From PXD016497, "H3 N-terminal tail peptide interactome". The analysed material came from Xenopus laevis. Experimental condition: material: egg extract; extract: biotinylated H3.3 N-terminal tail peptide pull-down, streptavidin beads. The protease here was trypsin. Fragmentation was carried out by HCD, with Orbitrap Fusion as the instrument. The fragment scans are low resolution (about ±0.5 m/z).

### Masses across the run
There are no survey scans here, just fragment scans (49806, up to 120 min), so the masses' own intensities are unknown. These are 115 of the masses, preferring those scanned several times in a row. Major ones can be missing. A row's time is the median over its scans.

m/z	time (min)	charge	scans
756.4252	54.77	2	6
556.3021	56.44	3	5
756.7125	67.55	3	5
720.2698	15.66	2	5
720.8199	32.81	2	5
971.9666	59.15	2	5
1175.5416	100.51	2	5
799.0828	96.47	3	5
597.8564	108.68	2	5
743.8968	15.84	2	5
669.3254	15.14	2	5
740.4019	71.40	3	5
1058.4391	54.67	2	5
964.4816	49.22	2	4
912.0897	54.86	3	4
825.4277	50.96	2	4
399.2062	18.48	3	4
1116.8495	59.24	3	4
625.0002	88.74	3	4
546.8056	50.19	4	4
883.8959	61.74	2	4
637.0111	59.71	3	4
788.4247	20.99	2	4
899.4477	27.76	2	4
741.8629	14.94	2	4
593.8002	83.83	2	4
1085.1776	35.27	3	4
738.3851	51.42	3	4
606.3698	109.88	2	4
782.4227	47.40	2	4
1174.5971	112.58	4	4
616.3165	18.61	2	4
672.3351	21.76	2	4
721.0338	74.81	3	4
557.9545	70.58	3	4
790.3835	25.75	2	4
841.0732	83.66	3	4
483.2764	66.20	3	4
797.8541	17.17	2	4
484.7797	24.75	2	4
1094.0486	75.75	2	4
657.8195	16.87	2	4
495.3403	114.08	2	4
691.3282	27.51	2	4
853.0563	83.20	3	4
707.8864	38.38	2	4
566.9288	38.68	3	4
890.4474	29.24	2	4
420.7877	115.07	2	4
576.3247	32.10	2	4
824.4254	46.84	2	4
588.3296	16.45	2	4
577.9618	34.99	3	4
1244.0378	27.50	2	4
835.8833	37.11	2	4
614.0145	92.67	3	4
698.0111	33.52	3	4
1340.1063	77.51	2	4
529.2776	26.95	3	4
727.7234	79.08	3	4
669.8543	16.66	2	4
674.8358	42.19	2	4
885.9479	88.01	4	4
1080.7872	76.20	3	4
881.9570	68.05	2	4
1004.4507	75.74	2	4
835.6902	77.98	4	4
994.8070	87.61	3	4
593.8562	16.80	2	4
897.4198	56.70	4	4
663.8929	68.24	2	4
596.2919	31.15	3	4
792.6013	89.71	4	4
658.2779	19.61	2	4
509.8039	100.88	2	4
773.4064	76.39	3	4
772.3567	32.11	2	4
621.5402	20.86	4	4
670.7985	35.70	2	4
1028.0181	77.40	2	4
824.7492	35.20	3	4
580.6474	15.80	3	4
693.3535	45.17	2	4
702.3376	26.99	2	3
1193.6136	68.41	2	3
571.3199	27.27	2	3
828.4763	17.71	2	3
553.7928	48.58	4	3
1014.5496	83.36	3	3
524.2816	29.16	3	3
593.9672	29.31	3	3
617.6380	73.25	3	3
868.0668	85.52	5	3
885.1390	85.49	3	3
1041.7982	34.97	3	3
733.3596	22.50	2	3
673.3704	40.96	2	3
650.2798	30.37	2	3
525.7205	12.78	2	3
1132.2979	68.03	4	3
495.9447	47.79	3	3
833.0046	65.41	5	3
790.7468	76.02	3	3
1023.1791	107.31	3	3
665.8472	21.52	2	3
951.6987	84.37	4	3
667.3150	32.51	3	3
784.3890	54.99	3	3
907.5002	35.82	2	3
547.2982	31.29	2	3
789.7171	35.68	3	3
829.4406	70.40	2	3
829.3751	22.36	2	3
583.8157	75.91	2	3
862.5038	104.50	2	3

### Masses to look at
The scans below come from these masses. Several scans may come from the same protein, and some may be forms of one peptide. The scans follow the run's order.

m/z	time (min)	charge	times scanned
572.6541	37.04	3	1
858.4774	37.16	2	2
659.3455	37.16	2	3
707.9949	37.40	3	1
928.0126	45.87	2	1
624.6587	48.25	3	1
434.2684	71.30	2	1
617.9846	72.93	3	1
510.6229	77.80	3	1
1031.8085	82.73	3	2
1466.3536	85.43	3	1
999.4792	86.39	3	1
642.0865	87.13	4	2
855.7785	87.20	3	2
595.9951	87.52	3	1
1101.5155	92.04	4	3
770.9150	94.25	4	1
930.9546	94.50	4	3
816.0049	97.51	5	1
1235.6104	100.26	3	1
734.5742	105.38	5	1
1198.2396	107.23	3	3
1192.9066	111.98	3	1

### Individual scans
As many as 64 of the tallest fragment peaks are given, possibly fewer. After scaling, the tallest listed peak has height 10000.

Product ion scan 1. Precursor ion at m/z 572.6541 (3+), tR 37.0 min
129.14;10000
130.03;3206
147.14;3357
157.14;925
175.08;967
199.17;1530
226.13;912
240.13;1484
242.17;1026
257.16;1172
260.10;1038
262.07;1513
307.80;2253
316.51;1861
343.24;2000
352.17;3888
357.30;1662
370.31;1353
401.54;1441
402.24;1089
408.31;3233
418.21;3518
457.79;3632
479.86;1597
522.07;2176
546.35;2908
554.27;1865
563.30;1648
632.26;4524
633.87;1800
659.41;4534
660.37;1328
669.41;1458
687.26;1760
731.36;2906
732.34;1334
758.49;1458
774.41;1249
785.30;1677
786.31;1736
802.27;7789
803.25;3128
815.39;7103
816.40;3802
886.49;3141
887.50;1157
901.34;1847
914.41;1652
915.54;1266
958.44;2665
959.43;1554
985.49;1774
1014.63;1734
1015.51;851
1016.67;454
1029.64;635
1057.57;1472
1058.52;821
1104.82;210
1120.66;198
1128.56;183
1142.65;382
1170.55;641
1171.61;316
Peaks accounted for: y_1 (147.14); y_2 (262.07); y_4 (418.21); y_5 (546.35); y_6 (659.41); y_7 (758.49); y_8 (815.39); y_8 2+ (408.31); y_9 (914.41); y_9 2+ (457.79); y_10 (985.49); b_5 (632.26); b_6 (731.36); b_7 (802.27); b_8 (901.34); b_9 (958.44); b_9 2+ (479.86); b_10 (1057.57); b_11 (1170.55); y_1-H2O (129.14); y_3-H2O (343.24); b_13-H2O 2+ (669.41); a_7 (774.41); a_11 (1142.65); b_7-NH3 or b_15 2+ (785.30); y_6 isotope (660.37); b_6 isotope (732.34); b_7 isotope (803.25); y_8 isotope (816.40); b_9 isotope (959.43); b_10 isotope (1058.52); b_11 isotope (1171.61)
Match: DMRQTVAVGVIKGVDK - secure, 99%

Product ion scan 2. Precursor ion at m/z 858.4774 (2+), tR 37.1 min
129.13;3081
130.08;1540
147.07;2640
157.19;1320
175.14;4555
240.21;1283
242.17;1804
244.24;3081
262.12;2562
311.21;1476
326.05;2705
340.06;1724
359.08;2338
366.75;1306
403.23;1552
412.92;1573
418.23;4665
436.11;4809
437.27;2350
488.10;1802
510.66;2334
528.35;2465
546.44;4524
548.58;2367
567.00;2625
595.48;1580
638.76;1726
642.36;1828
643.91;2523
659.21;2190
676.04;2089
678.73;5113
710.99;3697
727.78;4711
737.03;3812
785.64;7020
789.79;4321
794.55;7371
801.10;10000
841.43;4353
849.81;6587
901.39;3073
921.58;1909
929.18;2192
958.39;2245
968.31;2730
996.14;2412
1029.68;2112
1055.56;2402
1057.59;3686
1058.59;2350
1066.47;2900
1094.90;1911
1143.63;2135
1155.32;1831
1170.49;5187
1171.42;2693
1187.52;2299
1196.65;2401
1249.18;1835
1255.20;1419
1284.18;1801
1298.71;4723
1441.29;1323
Same neutral mass as scan 1, in a different charge state and at about the same time. Shared peaks include that scan's b_8, b_9, b_10, b_11, y_1, y_2, y_4 and y_5.
Peaks accounted for: y_1 (147.07); y_2 (262.12); y_4 (418.23); y_5 (546.44); y_15 2+ (801.10); b_3 (403.23); b_8 (901.39); b_9 (958.39); b_10 (1057.59); b_11 (1170.49); b_12 (1298.71); b_15 2+ (785.64); y_1-H2O (129.13); y_5-H2O (528.35); y_6-NH3 (642.36); parent-H2O 2+ (849.81); b_10 isotope (1058.59); b_11 isotope (1171.42)
Match: DMRQTVAVGVIKGVDK - secure, 99%

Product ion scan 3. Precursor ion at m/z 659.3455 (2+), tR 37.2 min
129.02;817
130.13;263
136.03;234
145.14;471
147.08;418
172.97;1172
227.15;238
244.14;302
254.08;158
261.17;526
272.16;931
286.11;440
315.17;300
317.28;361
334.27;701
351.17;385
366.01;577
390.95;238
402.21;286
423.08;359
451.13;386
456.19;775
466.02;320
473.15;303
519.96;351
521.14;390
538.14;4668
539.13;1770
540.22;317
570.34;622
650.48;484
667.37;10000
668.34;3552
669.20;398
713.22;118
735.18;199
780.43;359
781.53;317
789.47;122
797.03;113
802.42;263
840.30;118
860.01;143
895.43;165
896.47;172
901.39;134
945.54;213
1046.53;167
Peaks accounted for: y_1 (147.08); y_3 (317.28); y_4 (473.15); y_5 (570.34); y_6 (667.37); y_6 2+ (334.27); y_7 (780.43); y_7 2+ (390.95); b_2 (172.97); b_3 (272.16); b_4 (423.08); b_5 (538.14); y_1-H2O (129.02); y_4-NH3 (456.19); b_3-H2O (254.08); a_2 (145.14); a_3 (244.14); b_5 isotope (539.13); y_6 isotope (668.34)
Match: TAVC(+47.98)DIPPRGLK - probable, 90%

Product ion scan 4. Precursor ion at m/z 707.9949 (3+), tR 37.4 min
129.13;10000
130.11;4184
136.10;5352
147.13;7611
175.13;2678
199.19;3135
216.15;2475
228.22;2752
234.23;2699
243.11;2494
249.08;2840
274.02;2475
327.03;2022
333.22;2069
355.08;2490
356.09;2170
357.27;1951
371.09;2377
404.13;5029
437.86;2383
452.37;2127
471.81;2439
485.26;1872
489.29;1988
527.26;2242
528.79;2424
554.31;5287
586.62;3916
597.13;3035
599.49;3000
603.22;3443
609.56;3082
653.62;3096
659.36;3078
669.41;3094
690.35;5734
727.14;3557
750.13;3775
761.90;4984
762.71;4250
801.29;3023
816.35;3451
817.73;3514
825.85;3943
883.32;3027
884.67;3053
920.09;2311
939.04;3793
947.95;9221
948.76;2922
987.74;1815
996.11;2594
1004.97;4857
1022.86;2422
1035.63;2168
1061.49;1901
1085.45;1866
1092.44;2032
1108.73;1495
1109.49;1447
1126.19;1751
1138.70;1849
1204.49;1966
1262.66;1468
Peaks accounted for: y_1 (147.13); y_3 (333.22); y_4 (404.13); y_10 2+ (554.31); y_14 2+ (761.90); y_15 2+ (825.85); y_16 2+ (883.32); y_17 2+ (947.95); y_18 2+ (1004.97); b_2 (228.22); y_1-H2O (129.13); y_18-H2O 2+ (996.11); Imm-Y (136.10)
Match: INEDQADNDARALYEAGEK - secure, 99%

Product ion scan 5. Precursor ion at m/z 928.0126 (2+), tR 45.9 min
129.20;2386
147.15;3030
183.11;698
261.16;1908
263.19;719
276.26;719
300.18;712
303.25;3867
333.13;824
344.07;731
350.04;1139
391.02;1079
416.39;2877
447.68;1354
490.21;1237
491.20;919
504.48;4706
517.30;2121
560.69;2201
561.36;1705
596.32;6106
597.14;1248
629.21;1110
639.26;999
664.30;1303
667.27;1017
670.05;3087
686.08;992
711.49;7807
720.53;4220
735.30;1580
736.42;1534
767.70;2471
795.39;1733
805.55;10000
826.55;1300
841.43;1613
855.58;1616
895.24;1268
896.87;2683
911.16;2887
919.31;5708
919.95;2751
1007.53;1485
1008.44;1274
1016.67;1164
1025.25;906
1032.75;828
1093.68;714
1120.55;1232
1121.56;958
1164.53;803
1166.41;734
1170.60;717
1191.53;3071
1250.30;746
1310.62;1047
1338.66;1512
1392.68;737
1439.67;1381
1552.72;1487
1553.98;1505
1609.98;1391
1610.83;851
Peaks accounted for: y_1 (147.15); y_3 (303.25); y_4 (416.39); y_5 (517.30); y_6 (664.30); y_7 (735.30); y_10 (1032.75); b_3 (300.18); b_6 (686.08); b_8 2+ (447.68); b_9 (1007.53); b_9 2+ (504.48); b_10 (1120.55); b_11 (1191.53); b_11 2+ (596.32); b_12 (1338.66); b_12 2+ (670.05); b_13 (1439.67); b_13 2+ (720.53); b_14 (1552.72); b_15 (1609.98); y_1-H2O (129.20); a_7 (795.39); b_15 2+ or b_7-H2O (805.55); parent-H2O 2+ (919.31); b_10 isotope (1121.56); b_15 isotope (1610.83)
Match: NGQTREHALLAFTLGVK - secure, 99%

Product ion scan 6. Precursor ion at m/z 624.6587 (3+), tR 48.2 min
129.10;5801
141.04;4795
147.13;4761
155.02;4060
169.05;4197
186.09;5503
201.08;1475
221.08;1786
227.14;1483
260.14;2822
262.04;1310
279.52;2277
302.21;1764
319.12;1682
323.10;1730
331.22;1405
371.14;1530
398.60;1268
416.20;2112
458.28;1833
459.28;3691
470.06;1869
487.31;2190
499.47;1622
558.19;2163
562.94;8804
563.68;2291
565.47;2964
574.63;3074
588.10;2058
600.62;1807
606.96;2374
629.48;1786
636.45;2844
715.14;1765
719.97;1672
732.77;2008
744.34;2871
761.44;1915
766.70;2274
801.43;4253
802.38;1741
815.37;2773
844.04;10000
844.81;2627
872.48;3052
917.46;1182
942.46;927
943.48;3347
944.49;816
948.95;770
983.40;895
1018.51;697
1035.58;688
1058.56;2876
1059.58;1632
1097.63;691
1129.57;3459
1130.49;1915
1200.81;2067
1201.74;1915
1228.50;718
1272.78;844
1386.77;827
Peaks accounted for: y_1 (147.13); y_2 (260.14); y_3 (331.22); y_4 (459.28); y_7 (801.43); y_8 (872.48); y_9 (943.48); y_10 (1058.56); y_11 (1129.57); y_11 2+ (565.47); y_13 2+ (636.45); y_15 2+ (766.70); y_17 2+ (844.04); y_17 3+ (562.94); b_2 (186.09); b_5 (487.31); y_1-H2O (129.10); b_2-NH3 (169.05); b_4-NH3 (323.10); b_11-NH3 (983.40); y_7 isotope (802.38); y_9 isotope (944.49); y_10 isotope (1059.58); y_11 isotope (1130.49)
Match: ANPGFNAAADAANLDKAIK - secure, 99%

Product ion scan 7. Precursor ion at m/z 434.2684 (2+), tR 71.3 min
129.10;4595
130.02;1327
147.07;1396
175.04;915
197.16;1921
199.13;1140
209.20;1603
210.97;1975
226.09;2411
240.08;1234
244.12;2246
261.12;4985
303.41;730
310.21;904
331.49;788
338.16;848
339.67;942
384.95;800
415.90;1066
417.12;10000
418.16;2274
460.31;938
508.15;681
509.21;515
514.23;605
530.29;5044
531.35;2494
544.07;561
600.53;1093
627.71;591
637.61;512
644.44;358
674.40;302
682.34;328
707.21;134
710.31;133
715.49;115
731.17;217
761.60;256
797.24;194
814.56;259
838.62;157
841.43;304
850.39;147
Peaks accounted for: y_1 (147.07); y_2 (261.12); y_4 (417.12); y_4 2+ (209.20); y_5 (530.29); b_3 (338.16); b_5 (508.15); y_1-H2O (129.10); y_2-NH3 (244.12); a_2 (197.16); a_3 (310.21); y_4 isotope (418.16)
Match: (-17.03)-QLIIGVNK - probable, 95%

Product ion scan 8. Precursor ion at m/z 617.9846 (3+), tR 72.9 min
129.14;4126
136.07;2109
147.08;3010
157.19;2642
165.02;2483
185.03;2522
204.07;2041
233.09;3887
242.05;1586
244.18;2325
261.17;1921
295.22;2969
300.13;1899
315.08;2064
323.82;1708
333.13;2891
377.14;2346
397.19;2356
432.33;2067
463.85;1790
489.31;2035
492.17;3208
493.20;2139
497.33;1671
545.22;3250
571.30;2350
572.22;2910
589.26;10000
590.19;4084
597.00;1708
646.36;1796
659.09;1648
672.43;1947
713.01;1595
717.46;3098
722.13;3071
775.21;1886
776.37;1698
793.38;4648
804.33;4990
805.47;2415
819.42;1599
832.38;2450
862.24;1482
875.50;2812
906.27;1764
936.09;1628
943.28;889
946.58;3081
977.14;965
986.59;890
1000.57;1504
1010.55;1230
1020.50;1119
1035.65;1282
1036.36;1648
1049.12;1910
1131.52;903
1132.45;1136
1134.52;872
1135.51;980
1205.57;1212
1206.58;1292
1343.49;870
Peaks accounted for: y_1 (147.08); y_2 (204.07); y_3 (333.13); y_4 (432.33); y_5 (545.22); y_7 (717.46); y_8 (804.33); y_9 (875.50); y_10 (946.58); b_4 (492.17); b_6 (722.13); b_7 (793.38); b_8 (906.27); b_9 2+ (489.31); b_11 (1135.51); y_1-H2O (129.14); y_3-H2O (315.08); b_7-H2O (775.21); y_8 isotope (805.47)
Match: FQDTTEALAASTALVEGK - secure, 98%

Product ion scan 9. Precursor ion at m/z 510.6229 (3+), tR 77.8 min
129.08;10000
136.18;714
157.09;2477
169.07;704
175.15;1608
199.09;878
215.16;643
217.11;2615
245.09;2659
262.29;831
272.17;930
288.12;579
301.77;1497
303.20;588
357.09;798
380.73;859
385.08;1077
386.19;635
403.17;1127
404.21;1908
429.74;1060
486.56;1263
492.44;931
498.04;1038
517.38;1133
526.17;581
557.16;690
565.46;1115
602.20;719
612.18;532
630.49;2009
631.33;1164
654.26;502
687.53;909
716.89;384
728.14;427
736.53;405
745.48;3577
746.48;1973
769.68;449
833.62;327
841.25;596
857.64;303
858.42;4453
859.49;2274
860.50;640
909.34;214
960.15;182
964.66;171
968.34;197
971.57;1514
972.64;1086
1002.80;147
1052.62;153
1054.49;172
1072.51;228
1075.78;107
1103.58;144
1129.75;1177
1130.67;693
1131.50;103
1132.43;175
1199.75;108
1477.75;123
Peaks accounted for: y_1 (175.15); y_2 (303.20); y_3 (404.21); y_4 (517.38); y_5 (630.49); y_6 (745.48); y_7 (858.42); y_7 2+ (429.74); y_8 (971.57); y_8 2+ (486.56); y_10 (1129.75); y_10 2+ (565.46); y_12 2+ (687.53); b_2 (157.09); b_3 (272.17); y_13-H2O 2+ (728.14); b_7-H2O (654.26); a_2 (129.08); y_6 isotope (746.48); y_7 isotope (859.49); y_8 isotope (972.64); y_10 isotope (1130.67)
Match: GVDEGTIIDILTKR - secure, 99%

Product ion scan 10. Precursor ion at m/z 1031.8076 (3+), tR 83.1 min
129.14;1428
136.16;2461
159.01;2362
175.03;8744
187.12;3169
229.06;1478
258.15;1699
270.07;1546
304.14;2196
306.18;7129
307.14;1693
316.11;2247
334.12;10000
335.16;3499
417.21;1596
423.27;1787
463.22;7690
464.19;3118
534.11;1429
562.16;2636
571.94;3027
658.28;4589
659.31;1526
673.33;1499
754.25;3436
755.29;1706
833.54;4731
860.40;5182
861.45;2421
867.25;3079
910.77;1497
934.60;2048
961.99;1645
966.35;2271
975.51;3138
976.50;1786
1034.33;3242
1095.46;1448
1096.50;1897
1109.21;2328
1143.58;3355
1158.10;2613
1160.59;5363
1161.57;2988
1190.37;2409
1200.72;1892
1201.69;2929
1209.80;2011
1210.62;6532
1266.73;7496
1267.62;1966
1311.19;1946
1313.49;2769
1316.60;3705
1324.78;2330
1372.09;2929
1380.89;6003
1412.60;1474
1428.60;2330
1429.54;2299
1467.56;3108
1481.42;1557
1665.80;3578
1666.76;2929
Peaks accounted for: y_1 (175.03); y_2 (304.14); y_3 (417.21); y_5 (658.28); y_7 (860.40); y_8 (975.51); y_10 (1160.59); y_13 (1467.56); y_15 (1665.80); y_15 2+ (833.54); y_20 2+ (1109.21); y_23 2+ (1266.73); y_24 2+ (1316.60); y_25 2+ (1380.89); b_2 (334.12); b_3 (463.22); b_4 (562.16); b_9 (1143.58); b_11 (1313.49); b_12 (1428.60); b_2-H2O (316.11); a_2 (306.18); y_25-NH3 2+ or y_25-H2O 2+ (1372.09); Imm-Y (136.16); Imm-W (159.01); b_3 isotope (464.19); y_5 isotope (659.31); y_7 isotope (861.45); y_8 isotope (976.50); y_10 isotope (1161.57); b_12 isotope (1429.54); y_15 isotope (1666.76)
Match: FWEVISDEHGIDPTGSYQGDSDLQLER - secure, 99%

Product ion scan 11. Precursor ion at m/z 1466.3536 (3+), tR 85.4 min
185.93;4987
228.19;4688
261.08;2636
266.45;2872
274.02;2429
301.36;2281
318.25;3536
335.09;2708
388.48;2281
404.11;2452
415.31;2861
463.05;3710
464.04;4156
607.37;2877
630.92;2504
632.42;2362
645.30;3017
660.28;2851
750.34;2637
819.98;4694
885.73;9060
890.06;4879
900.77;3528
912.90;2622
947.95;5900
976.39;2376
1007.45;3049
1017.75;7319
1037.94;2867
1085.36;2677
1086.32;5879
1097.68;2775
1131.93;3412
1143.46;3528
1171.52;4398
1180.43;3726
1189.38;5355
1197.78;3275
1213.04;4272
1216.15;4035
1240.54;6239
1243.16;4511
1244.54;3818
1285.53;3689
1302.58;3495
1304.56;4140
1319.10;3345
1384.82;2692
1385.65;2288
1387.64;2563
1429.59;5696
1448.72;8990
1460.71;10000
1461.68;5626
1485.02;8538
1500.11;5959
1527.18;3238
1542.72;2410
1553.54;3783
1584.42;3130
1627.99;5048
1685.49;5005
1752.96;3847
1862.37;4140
Peaks accounted for: y_3 (261.08); y_21 2+ (1171.52); y_22 2+ (1240.54); b_3 (463.05); y_5-H2O (415.31); y_30 3+ or y_19 2+ (1085.36); b_9 or y_20 2+ (1143.46); y_27 2+ or y_13 (1485.02)
Match: FWEVISDEHGIDPTGAYHGDSDLQLERINVYYNEATGGK via the M+1 peak - outside chance, 35%; alternatively FWEVISDEHGIDPTGAYHGDSDLQLERINVYYN(+0.98)EATGGK - outside chance, 20%
The extra dalton could be deamidation or an isotope peak.

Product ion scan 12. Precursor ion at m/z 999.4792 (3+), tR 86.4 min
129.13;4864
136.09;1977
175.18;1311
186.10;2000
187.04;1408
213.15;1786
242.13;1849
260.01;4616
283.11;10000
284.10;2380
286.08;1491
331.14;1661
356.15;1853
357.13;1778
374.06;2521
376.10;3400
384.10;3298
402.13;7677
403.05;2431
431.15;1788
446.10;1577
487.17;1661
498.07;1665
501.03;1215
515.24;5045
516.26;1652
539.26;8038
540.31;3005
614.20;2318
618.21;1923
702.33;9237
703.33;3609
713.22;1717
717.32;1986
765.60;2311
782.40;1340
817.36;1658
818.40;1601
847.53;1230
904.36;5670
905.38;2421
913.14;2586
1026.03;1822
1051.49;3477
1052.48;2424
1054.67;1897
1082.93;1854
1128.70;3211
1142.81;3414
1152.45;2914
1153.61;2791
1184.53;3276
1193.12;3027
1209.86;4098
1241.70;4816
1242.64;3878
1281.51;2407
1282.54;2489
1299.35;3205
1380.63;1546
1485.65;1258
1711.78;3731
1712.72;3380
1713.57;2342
Peaks accounted for: y_1 (175.18); y_5 (539.26); y_6 (702.33); y_7 (817.36); y_8 (904.36); y_9 (1051.49); y_10 (1152.45); y_11 (1281.51); y_12 (1380.63); y_15 (1711.78); y_22 2+ (1241.70); y_25 3+ (913.14); b_3 (260.01); b_4 (331.14); b_5 (402.13); b_6 (515.24); y_15-H2O 2+ (847.53); b_5-H2O (384.10); a_6 (487.17); b_7 or y_16 3+ (614.20); Imm-Y (136.09); b_5 isotope (403.05); b_6 isotope (516.26); y_5 isotope (540.31); y_6 isotope (703.33); y_8 isotope (905.38); y_9 isotope (1052.48); y_15 isotope (1712.72)
Match: SGDAAIVEM(+15.99)IPGKPMCVETFSDYPPLGR - probable, 90%; alternatively SGDAAIVEMIPGKPM(+15.99)CVETFSDYPPLGR - outside chance, 10%
Same sequence; the site is what is uncertain.

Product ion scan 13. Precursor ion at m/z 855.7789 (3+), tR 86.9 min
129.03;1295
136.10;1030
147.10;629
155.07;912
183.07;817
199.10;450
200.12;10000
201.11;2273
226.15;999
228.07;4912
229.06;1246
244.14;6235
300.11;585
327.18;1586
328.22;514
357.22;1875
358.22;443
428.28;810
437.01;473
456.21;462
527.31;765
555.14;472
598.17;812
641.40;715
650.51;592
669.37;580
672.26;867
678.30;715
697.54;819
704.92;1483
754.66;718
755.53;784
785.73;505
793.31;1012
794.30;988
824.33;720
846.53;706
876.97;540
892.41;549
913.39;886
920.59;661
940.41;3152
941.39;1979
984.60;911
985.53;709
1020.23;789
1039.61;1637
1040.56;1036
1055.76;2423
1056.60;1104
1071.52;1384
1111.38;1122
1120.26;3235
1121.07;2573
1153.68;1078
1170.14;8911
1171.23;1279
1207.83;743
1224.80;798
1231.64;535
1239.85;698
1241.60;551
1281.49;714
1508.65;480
Peaks accounted for: y_1 (147.10); y_2 (244.14); y_3 (357.22); y_4 (428.28); y_6 (678.30); y_7 (793.31); y_8 (940.41); y_18 2+ (984.60); y_19 2+ (1020.23); y_20 2+ (1055.76); y_21 2+ (1120.26); b_2 (228.07); b_3 (327.18); b_4 (456.21); b_5 (527.31); b_6 (598.17); b_7 (669.37); y_1-H2O (129.03); y_2-H2O (226.15); a_2 (200.12); a_7 (641.40); y_9 or b_10 (1039.61); Imm-Y (136.10); y_3 isotope (358.22); y_8 isotope (941.39)
Match: NIVEAAAVRDISEASVFDSYALPK - secure, 99%

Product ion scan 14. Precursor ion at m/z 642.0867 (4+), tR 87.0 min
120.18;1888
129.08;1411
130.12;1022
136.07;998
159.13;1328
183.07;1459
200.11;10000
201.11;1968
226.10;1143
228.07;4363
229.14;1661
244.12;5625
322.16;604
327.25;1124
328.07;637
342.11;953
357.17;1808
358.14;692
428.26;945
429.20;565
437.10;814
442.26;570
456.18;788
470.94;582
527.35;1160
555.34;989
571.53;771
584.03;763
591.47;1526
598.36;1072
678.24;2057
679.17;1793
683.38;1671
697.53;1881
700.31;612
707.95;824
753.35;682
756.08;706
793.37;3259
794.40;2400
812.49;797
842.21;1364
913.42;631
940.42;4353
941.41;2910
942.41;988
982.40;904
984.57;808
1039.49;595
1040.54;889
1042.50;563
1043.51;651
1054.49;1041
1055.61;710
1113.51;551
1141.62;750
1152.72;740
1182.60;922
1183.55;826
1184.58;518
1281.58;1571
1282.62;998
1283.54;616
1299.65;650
The same neutral mass as scan 13, at another charge and at about the same time. The peaks in common include that scan's b_6, y_2, y_3, y_4, y_6, y_7, y_8 and y_18 2+.
Peaks accounted for: y_2 (244.12); y_3 (357.17); y_4 (428.26); y_5 (591.47); y_6 (678.24); y_7 (793.37); y_8 (940.42); y_8 2+ (470.94); y_18 2+ (984.57); b_2 (228.07); b_3 (327.25); b_4 (456.18); b_5 (527.35); b_6 (598.36); y_1-H2O (129.08); y_2-H2O (226.10); a_2 (200.11); Imm-F (120.18); Imm-Y (136.07); y_8 isotope (941.41)
Match: NIVEAAAVRDISEASVFDSYALPK - secure, 99%

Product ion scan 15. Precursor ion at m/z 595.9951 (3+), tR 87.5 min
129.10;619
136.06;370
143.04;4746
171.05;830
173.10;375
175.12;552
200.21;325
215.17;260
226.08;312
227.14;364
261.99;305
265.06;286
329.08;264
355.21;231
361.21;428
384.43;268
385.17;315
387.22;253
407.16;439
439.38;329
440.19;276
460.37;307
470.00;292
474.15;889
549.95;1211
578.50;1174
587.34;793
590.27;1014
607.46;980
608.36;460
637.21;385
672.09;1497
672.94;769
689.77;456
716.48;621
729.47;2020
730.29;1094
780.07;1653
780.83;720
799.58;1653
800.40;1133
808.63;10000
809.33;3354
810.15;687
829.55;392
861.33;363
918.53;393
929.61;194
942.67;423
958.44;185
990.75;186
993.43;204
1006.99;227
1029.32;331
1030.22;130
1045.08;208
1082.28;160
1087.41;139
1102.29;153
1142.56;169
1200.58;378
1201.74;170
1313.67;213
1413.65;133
Peaks accounted for: y_1 (175.12); y_2 (261.99); y_3 (361.21); y_4 (474.15); y_5 (587.34); y_6 (716.48); y_7 (829.55); y_8 (942.67); y_9 2+ (549.95); y_10 2+ (607.46); y_11 2+ (672.09); y_12 2+ (729.47); y_13 2+ (780.07); y_14 2+ (808.63); b_2 (171.05); b_4 (329.08); y_14-H2O 2+ (799.58); a_2 (143.04); parent-H2O 3+ (590.27)
Match: GLGTDEDRLIEILVSR - secure, 99%

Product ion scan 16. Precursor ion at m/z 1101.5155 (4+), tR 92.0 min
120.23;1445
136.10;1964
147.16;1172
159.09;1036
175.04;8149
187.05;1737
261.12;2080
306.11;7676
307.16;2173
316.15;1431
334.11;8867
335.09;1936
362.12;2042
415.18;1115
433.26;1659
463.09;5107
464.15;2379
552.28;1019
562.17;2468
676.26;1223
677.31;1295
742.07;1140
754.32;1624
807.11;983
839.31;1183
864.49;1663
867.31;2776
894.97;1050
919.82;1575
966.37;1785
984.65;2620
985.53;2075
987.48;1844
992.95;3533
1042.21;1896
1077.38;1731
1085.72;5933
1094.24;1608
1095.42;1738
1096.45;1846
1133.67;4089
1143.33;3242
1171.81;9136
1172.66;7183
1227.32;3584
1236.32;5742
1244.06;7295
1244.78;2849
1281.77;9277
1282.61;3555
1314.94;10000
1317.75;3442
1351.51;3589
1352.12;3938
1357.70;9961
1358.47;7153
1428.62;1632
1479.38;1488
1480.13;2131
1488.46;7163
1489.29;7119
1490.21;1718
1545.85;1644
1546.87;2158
Relative to scan 10, the neutral mass is about 1309.63 Da heavier. The peaks in common include that scan's b_2, b_3 and b_12. Shifted by that mass, divided by the ion's charge: scan 10's y_15 2+ to 1488.46 (y_27 2+ here).
Peaks accounted for: y_1 (147.16); y_3 (261.12); y_4 (362.12); y_5 (433.26); y_7 (676.26); y_8 (839.31); y_17 2+ (984.65); y_18 2+ (1042.21); y_19 2+ (1085.72); y_21 2+ (1171.81); y_27 2+ (1488.46); y_28 2+ (1545.85); y_37 3+ (1357.70); b_2 (334.11); b_3 (463.09); b_12 (1428.62); y_2-NH3 (187.05); y_5-H2O (415.18); b_2-H2O (316.15); a_2 (306.11); y_6 or b_4 (562.17); b_9 or y_20 2+ (1143.33); Imm-Y (136.10); Imm-W (159.09)
Match: FWEVISDEHGIDPTGSYQGDSDLQLERINVYYNEATGGK - secure, 99%

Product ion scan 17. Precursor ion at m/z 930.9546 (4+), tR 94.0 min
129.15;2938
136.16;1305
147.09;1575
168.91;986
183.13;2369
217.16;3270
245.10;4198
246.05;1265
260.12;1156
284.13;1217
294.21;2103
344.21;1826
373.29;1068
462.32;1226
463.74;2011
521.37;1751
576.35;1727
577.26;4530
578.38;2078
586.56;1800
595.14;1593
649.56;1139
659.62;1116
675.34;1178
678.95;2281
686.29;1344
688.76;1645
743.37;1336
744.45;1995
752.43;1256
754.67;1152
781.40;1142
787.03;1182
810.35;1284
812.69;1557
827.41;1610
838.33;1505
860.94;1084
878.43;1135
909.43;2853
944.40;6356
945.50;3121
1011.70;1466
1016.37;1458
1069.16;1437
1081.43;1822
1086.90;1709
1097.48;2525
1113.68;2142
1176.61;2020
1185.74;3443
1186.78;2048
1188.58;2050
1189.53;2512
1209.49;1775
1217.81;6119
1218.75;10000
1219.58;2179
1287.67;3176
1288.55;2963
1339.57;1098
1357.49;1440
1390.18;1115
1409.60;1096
Peaks accounted for: y_1 (147.09); y_2 (294.21); y_4 (577.26); y_6 (838.33); y_9 (1097.48); y_11 (1339.57); y_21 2+ (1217.81); b_4 (462.32); b_5 (576.35); b_7 (744.45); b_9 (944.40); b_10 2+ (521.37); b_11 (1188.58); b_12 (1287.67); b_19 2+ (1011.70); y_1-H2O (129.15); y_10-NH3 (1209.49); b_8-H2O (827.41); b_20 2+ or y_18 2+ (1069.16); Imm-Y (136.16); y_4 isotope (578.38); b_9 isotope (945.50); b_12 isotope (1288.55)
Match: KIGYNPATVPFVPISGWHGDNMLEASTNM(+15.99)PWFK - secure, 98%

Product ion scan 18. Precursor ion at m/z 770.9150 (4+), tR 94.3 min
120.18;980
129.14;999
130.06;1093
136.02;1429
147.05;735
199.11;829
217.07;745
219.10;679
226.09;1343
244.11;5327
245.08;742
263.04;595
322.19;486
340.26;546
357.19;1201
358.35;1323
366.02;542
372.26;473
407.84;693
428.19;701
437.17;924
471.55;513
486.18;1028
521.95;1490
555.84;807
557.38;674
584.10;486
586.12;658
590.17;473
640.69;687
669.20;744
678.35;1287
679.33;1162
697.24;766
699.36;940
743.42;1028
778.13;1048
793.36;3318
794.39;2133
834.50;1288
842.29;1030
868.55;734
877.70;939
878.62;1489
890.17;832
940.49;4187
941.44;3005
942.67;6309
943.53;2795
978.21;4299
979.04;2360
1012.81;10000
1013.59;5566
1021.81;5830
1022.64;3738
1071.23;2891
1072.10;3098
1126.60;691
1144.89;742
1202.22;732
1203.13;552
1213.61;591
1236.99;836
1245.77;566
Relative to scan 14, the neutral mass is about 515.31 Da heavier. Shared peaks include that scan's y_2, y_3, y_4, y_6, y_7 and y_8. Shifted by that mass: scan 14's b_2 to 743.42 (b_6 here).
Peaks accounted for: y_1 (147.05); y_2 (244.11); y_3 (357.19); y_4 (428.19); y_6 (678.35); y_7 (793.36); y_8 (940.49); y_10 (1126.60); b_6 (743.42); b_6 2+ (372.26); b_8 2+ (486.18); b_9 2+ (521.95); b_10 2+ (557.38); b_14 2+ (778.13); b_15 2+ (834.50); b_17 2+ (942.67); b_18 2+ (978.21); b_19 2+ (1021.81); b_20 2+ (1071.23); b_22 2+ (1202.22); b_23 2+ (1245.77); y_1-H2O (129.14); y_1-NH3 (130.06); y_2-H2O (226.09); a_2 (219.10); Imm-Y (136.02); y_7 isotope (794.39); y_8 isotope (941.44)
Match: FVIRNIVEAAAVRDISEASVFDSYALPK - secure, 99%

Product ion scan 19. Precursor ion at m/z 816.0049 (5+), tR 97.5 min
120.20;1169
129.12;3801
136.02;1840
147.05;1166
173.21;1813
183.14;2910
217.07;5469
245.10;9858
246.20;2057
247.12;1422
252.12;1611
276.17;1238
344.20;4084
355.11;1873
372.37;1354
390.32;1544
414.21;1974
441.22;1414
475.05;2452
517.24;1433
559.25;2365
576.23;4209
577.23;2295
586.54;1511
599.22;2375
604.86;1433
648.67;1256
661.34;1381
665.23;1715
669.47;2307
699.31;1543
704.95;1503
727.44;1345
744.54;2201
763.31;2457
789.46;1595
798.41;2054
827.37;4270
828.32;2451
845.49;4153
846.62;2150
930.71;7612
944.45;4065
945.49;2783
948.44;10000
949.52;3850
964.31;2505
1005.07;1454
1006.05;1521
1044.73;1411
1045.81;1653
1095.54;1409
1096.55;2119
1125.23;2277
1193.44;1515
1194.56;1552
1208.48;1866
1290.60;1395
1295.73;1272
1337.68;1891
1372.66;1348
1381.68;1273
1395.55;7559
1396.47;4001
Compared with scan 17, the neutral mass is about 355.20 Da heavier. The peaks in common include scan 17's b_5, b_9 and y_1. Moved by the same mass, divided by the ion's charge: that scan's y_6 to 1193.44 (y_9 here), y_21 2+ to 1395.55 (y_24 2+ here).
Peaks accounted for: y_1 (147.05); y_5 (665.23); y_7 (948.44); y_9 (1193.44); y_11 (1381.68); y_18 3+ (704.95); y_19 2+ (1125.23); y_24 2+ (1395.55); y_24 3+ (930.71); b_5 (576.23); b_8 (845.49); b_9 (944.45); y_1-H2O (129.12); y_23-H2O 2+ (1337.68); b_5-NH3 (559.25); b_8-H2O (827.37); Imm-Y (136.02); b_8 isotope (846.62); b_9 isotope (945.49); y_7 isotope (949.52)
Match: KIGYNPATVPFVPISGWHGDNMLEASTNMPWFKGWK - probable, 90%

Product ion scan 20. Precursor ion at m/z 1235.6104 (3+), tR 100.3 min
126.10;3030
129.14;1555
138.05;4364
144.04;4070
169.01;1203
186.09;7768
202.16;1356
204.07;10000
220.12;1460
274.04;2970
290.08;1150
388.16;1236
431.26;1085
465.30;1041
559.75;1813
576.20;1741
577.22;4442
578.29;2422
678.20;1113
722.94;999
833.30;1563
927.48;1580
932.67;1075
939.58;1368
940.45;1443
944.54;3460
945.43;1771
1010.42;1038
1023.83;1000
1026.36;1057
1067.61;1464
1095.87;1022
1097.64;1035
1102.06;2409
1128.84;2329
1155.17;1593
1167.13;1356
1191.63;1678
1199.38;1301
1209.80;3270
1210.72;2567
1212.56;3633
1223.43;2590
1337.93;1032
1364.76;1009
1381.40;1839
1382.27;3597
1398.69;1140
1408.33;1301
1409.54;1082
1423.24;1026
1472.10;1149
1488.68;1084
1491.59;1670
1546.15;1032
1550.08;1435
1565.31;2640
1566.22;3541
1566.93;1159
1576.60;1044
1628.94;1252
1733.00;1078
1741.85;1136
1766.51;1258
Compared with scan 17, the neutral mass is about 15.98 Da lighter. Recurring here: that scan's b_5, b_9 and y_4. Shifted by that mass, divided by the ion's charge: that scan's y_21 2+ to 1209.80.
Peaks accounted for: y_4 (577.22); y_8 (1010.42); y_16 2+ (939.58); y_21 2+ (1209.80); y_24 2+ (1381.40); b_5 (576.20); b_9 (944.54); b_22 2+ (1191.63); y_1-H2O (129.14); b_9-NH3 (927.48); b_15-H2O (1566.93); b_9 isotope (945.43)
Match: KIGYNPATVPFVPISGWHGDNMLEASTNMPWFK - probable, 90%

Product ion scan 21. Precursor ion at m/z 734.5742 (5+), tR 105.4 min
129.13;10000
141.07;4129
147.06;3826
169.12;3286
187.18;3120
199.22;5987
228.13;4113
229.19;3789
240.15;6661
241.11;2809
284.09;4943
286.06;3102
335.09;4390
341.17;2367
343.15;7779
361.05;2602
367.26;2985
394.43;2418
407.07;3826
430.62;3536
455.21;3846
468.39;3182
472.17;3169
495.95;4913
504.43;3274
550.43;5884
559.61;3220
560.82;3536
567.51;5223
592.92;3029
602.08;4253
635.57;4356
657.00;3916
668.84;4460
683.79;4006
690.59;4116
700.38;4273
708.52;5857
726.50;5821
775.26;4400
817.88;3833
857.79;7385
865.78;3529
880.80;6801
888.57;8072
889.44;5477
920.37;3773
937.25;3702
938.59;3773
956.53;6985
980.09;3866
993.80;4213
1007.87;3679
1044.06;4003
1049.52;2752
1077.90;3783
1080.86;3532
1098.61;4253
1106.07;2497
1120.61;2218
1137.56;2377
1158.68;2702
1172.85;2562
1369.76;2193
Peaks accounted for: no assignments
Match: no peptide assigned

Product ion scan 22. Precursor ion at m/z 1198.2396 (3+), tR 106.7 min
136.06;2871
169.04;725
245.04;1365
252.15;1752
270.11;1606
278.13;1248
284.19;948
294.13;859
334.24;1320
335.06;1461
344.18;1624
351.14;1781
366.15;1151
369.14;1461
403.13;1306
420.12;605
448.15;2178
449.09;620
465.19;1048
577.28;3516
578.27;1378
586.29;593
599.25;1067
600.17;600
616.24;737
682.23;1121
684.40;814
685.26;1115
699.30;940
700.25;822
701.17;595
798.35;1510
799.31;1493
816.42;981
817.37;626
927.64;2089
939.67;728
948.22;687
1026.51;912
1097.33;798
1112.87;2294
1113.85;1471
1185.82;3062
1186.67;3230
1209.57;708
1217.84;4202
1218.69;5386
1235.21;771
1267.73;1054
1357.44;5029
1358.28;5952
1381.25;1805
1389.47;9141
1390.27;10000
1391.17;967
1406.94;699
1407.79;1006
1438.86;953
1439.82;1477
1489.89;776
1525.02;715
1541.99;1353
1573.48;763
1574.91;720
Compared with scan 17, the neutral mass is about 128.09 Da lighter. Shared peaks include that scan's y_2, y_4, y_9 and y_21 2+. Shifted by that mass: that scan's b_4 to 334.24 (b_3 here), b_5 to 448.15 (b_4 here), b_7 to 616.24 (b_6 here), b_9 to 816.42 (b_8 here).
Peaks accounted for: y_2 (294.13); y_4 (577.28); y_8 (1026.51); y_9 (1097.33); y_19 2+ (1112.87); y_21 2+ (1217.84); y_24 2+ (1389.47); y_27 2+ (1525.02); y_28 2+ (1573.48); b_3 (334.24); b_4 (448.15); b_6 (616.24); b_8 (816.42); y_10-NH3 (1209.57); b_6-NH3 (599.25); b_7-H2O (699.30); b_8-H2O (798.35); b_14-NH3 (1439.82); y_25 2+ or b_14-H2O (1438.86); Imm-Y (136.06); b_4 isotope (449.09); y_4 isotope (578.27); b_8 isotope (817.37)
Match: IGYNPATVPFVPISGWHGDNMLEASTNM(+15.99)PWFK - probable, 90%

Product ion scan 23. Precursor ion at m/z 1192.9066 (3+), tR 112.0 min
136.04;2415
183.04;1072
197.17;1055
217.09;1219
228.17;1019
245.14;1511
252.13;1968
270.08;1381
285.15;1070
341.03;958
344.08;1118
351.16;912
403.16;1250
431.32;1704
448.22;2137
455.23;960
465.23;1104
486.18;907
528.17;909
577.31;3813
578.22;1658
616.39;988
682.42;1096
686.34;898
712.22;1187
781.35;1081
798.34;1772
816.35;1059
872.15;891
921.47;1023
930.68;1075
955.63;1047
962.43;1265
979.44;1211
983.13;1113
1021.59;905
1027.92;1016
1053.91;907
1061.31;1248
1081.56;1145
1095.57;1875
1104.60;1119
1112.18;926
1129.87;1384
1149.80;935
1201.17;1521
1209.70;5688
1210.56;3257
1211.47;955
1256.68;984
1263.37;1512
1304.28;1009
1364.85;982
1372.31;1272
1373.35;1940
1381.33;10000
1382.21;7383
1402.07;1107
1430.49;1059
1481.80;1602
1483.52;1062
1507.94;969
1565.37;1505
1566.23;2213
Relative to scan 22, the neutral mass is about 16.00 Da lighter. Recurring here: that scan's b_4, b_6, b_8 and y_4. Moved by the same mass, divided by the ion's charge: that scan's y_9 to 1081.56, y_19 2+ to 1104.60, y_21 2+ to 1209.70, y_24 2+ to 1381.33, y_28 2+ to 1565.37.
Peaks accounted for: y_4 (577.31); y_9 (1081.56); y_18 2+ (1061.31); y_19 2+ (1104.60); y_21 2+ (1209.70); y_24 2+ (1381.33); y_24 3+ (921.47); y_25 2+ (1430.49); y_28 2+ (1565.37); b_4 (448.22); b_6 (616.39); b_8 (816.35); b_12 (1256.68); y_24-H2O 2+ (1372.31); b_5-NH3 (528.17); b_8-H2O (798.34); Imm-Y (136.04); y_4 isotope (578.22)
Match: IGYNPATVPFVPISGWHGDNMLEASTNMPWFK - probable, 90%

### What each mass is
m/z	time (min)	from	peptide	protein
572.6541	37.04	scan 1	DMRQTVAVGVIKGVDK	Elongation factor 1-alpha, oocyte form (P17508) (or a close relative)
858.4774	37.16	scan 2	DMRQTVAVGVIKGVDK	Elongation factor 1-alpha, oocyte form (P17508) (or a close relative)
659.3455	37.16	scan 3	TAVC(+47.98)DIPPRGLK	tubb4 (or a close relative)
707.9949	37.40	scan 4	INEDQADNDARALYEAGEK	a variant or close relative of anxa1.S
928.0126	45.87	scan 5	NGQTREHALLAFTLGVK	Elongation factor 1-alpha, oocyte form (P17508) (or a close relative)
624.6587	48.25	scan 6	ANPGFNAAADAANLDKAIK	anxa1.S
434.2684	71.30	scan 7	(-17.03)-QLIIGVNK	Elongation factor 1-alpha, oocyte form (P17508) (or a close relative)
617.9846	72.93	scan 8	FQDTTEALAASTALVEGK	nop58.S
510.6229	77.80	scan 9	GVDEGTIIDILTKR	anxa1.S
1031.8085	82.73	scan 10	FWEVISDEHGIDPTGSYQGDSDLQLER	a variant or close relative of tubb4
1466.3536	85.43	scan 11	FWEVISDEHGIDPTGAYHGDSDLQLERINVYYNEATGGK via the M+1 peak (only a guess)	tubb4, if the peptide is right
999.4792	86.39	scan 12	SGDAAIVEM(+15.99)IPGKPMCVETFSDYPPLGR (site uncertain)	Elongation factor 1-alpha, oocyte form (P17508)
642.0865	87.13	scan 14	NIVEAAAVRDISEASVFDSYALPK	rps26.S
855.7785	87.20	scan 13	NIVEAAAVRDISEASVFDSYALPK	rps26.S
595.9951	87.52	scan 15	GLGTDEDRLIEILVSR	a variant or close relative of anxa1.S
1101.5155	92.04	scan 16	FWEVISDEHGIDPTGSYQGDSDLQLERINVYYNEATGGK	a variant or close relative of tubb4
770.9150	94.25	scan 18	FVIRNIVEAAAVRDISEASVFDSYALPK	rps26.S
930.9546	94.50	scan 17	KIGYNPATVPFVPISGWHGDNMLEASTNM(+15.99)PWFK	Elongation factor 1-alpha, oocyte form (P17508) (or a close relative)
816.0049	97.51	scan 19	KIGYNPATVPFVPISGWHGDNMLEASTNMPWFKGWK	Elongation factor 1-alpha, oocyte form (P17508) (or a close relative)
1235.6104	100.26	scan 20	KIGYNPATVPFVPISGWHGDNMLEASTNMPWFK	Elongation factor 1-alpha, oocyte form (P17508) (or a close relative)
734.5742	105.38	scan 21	not assigned	-
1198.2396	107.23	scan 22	IGYNPATVPFVPISGWHGDNMLEASTNM(+15.99)PWFK	Elongation factor 1-alpha, oocyte form (P17508) (or a close relative)
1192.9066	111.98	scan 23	IGYNPATVPFVPISGWHGDNMLEASTNMPWFK	Elongation factor 1-alpha, oocyte form (P17508) (or a close relative)

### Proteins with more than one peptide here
- Scans 1, 2, 5, 7, 12, 17, 19, 20, 22 and 23: 7 peptides of Elongation factor 1-alpha, oocyte form (P17508). These scans cover residues 130-154, 180-215, 396-423 and 428-443 of its 461 residues. 6 of the peptides could also come from a close relative.
- Scans 3, 10 and 16: 3 peptides of Tubulin beta-4 chain (tubb4, P30883) or of its close relatives. Scan 11 may belong here too.
- Scans 4, 6, 9 and 15: 4 peptides of Annexin (anxa1.S, Q7SZ11) or of its close relatives.
- Scans 13, 14 and 18: 2 peptides of 40S ribosomal protein S26 (rps26.S, A0A8J0UKA4). These scans cover residues 51-78 of its 127 residues.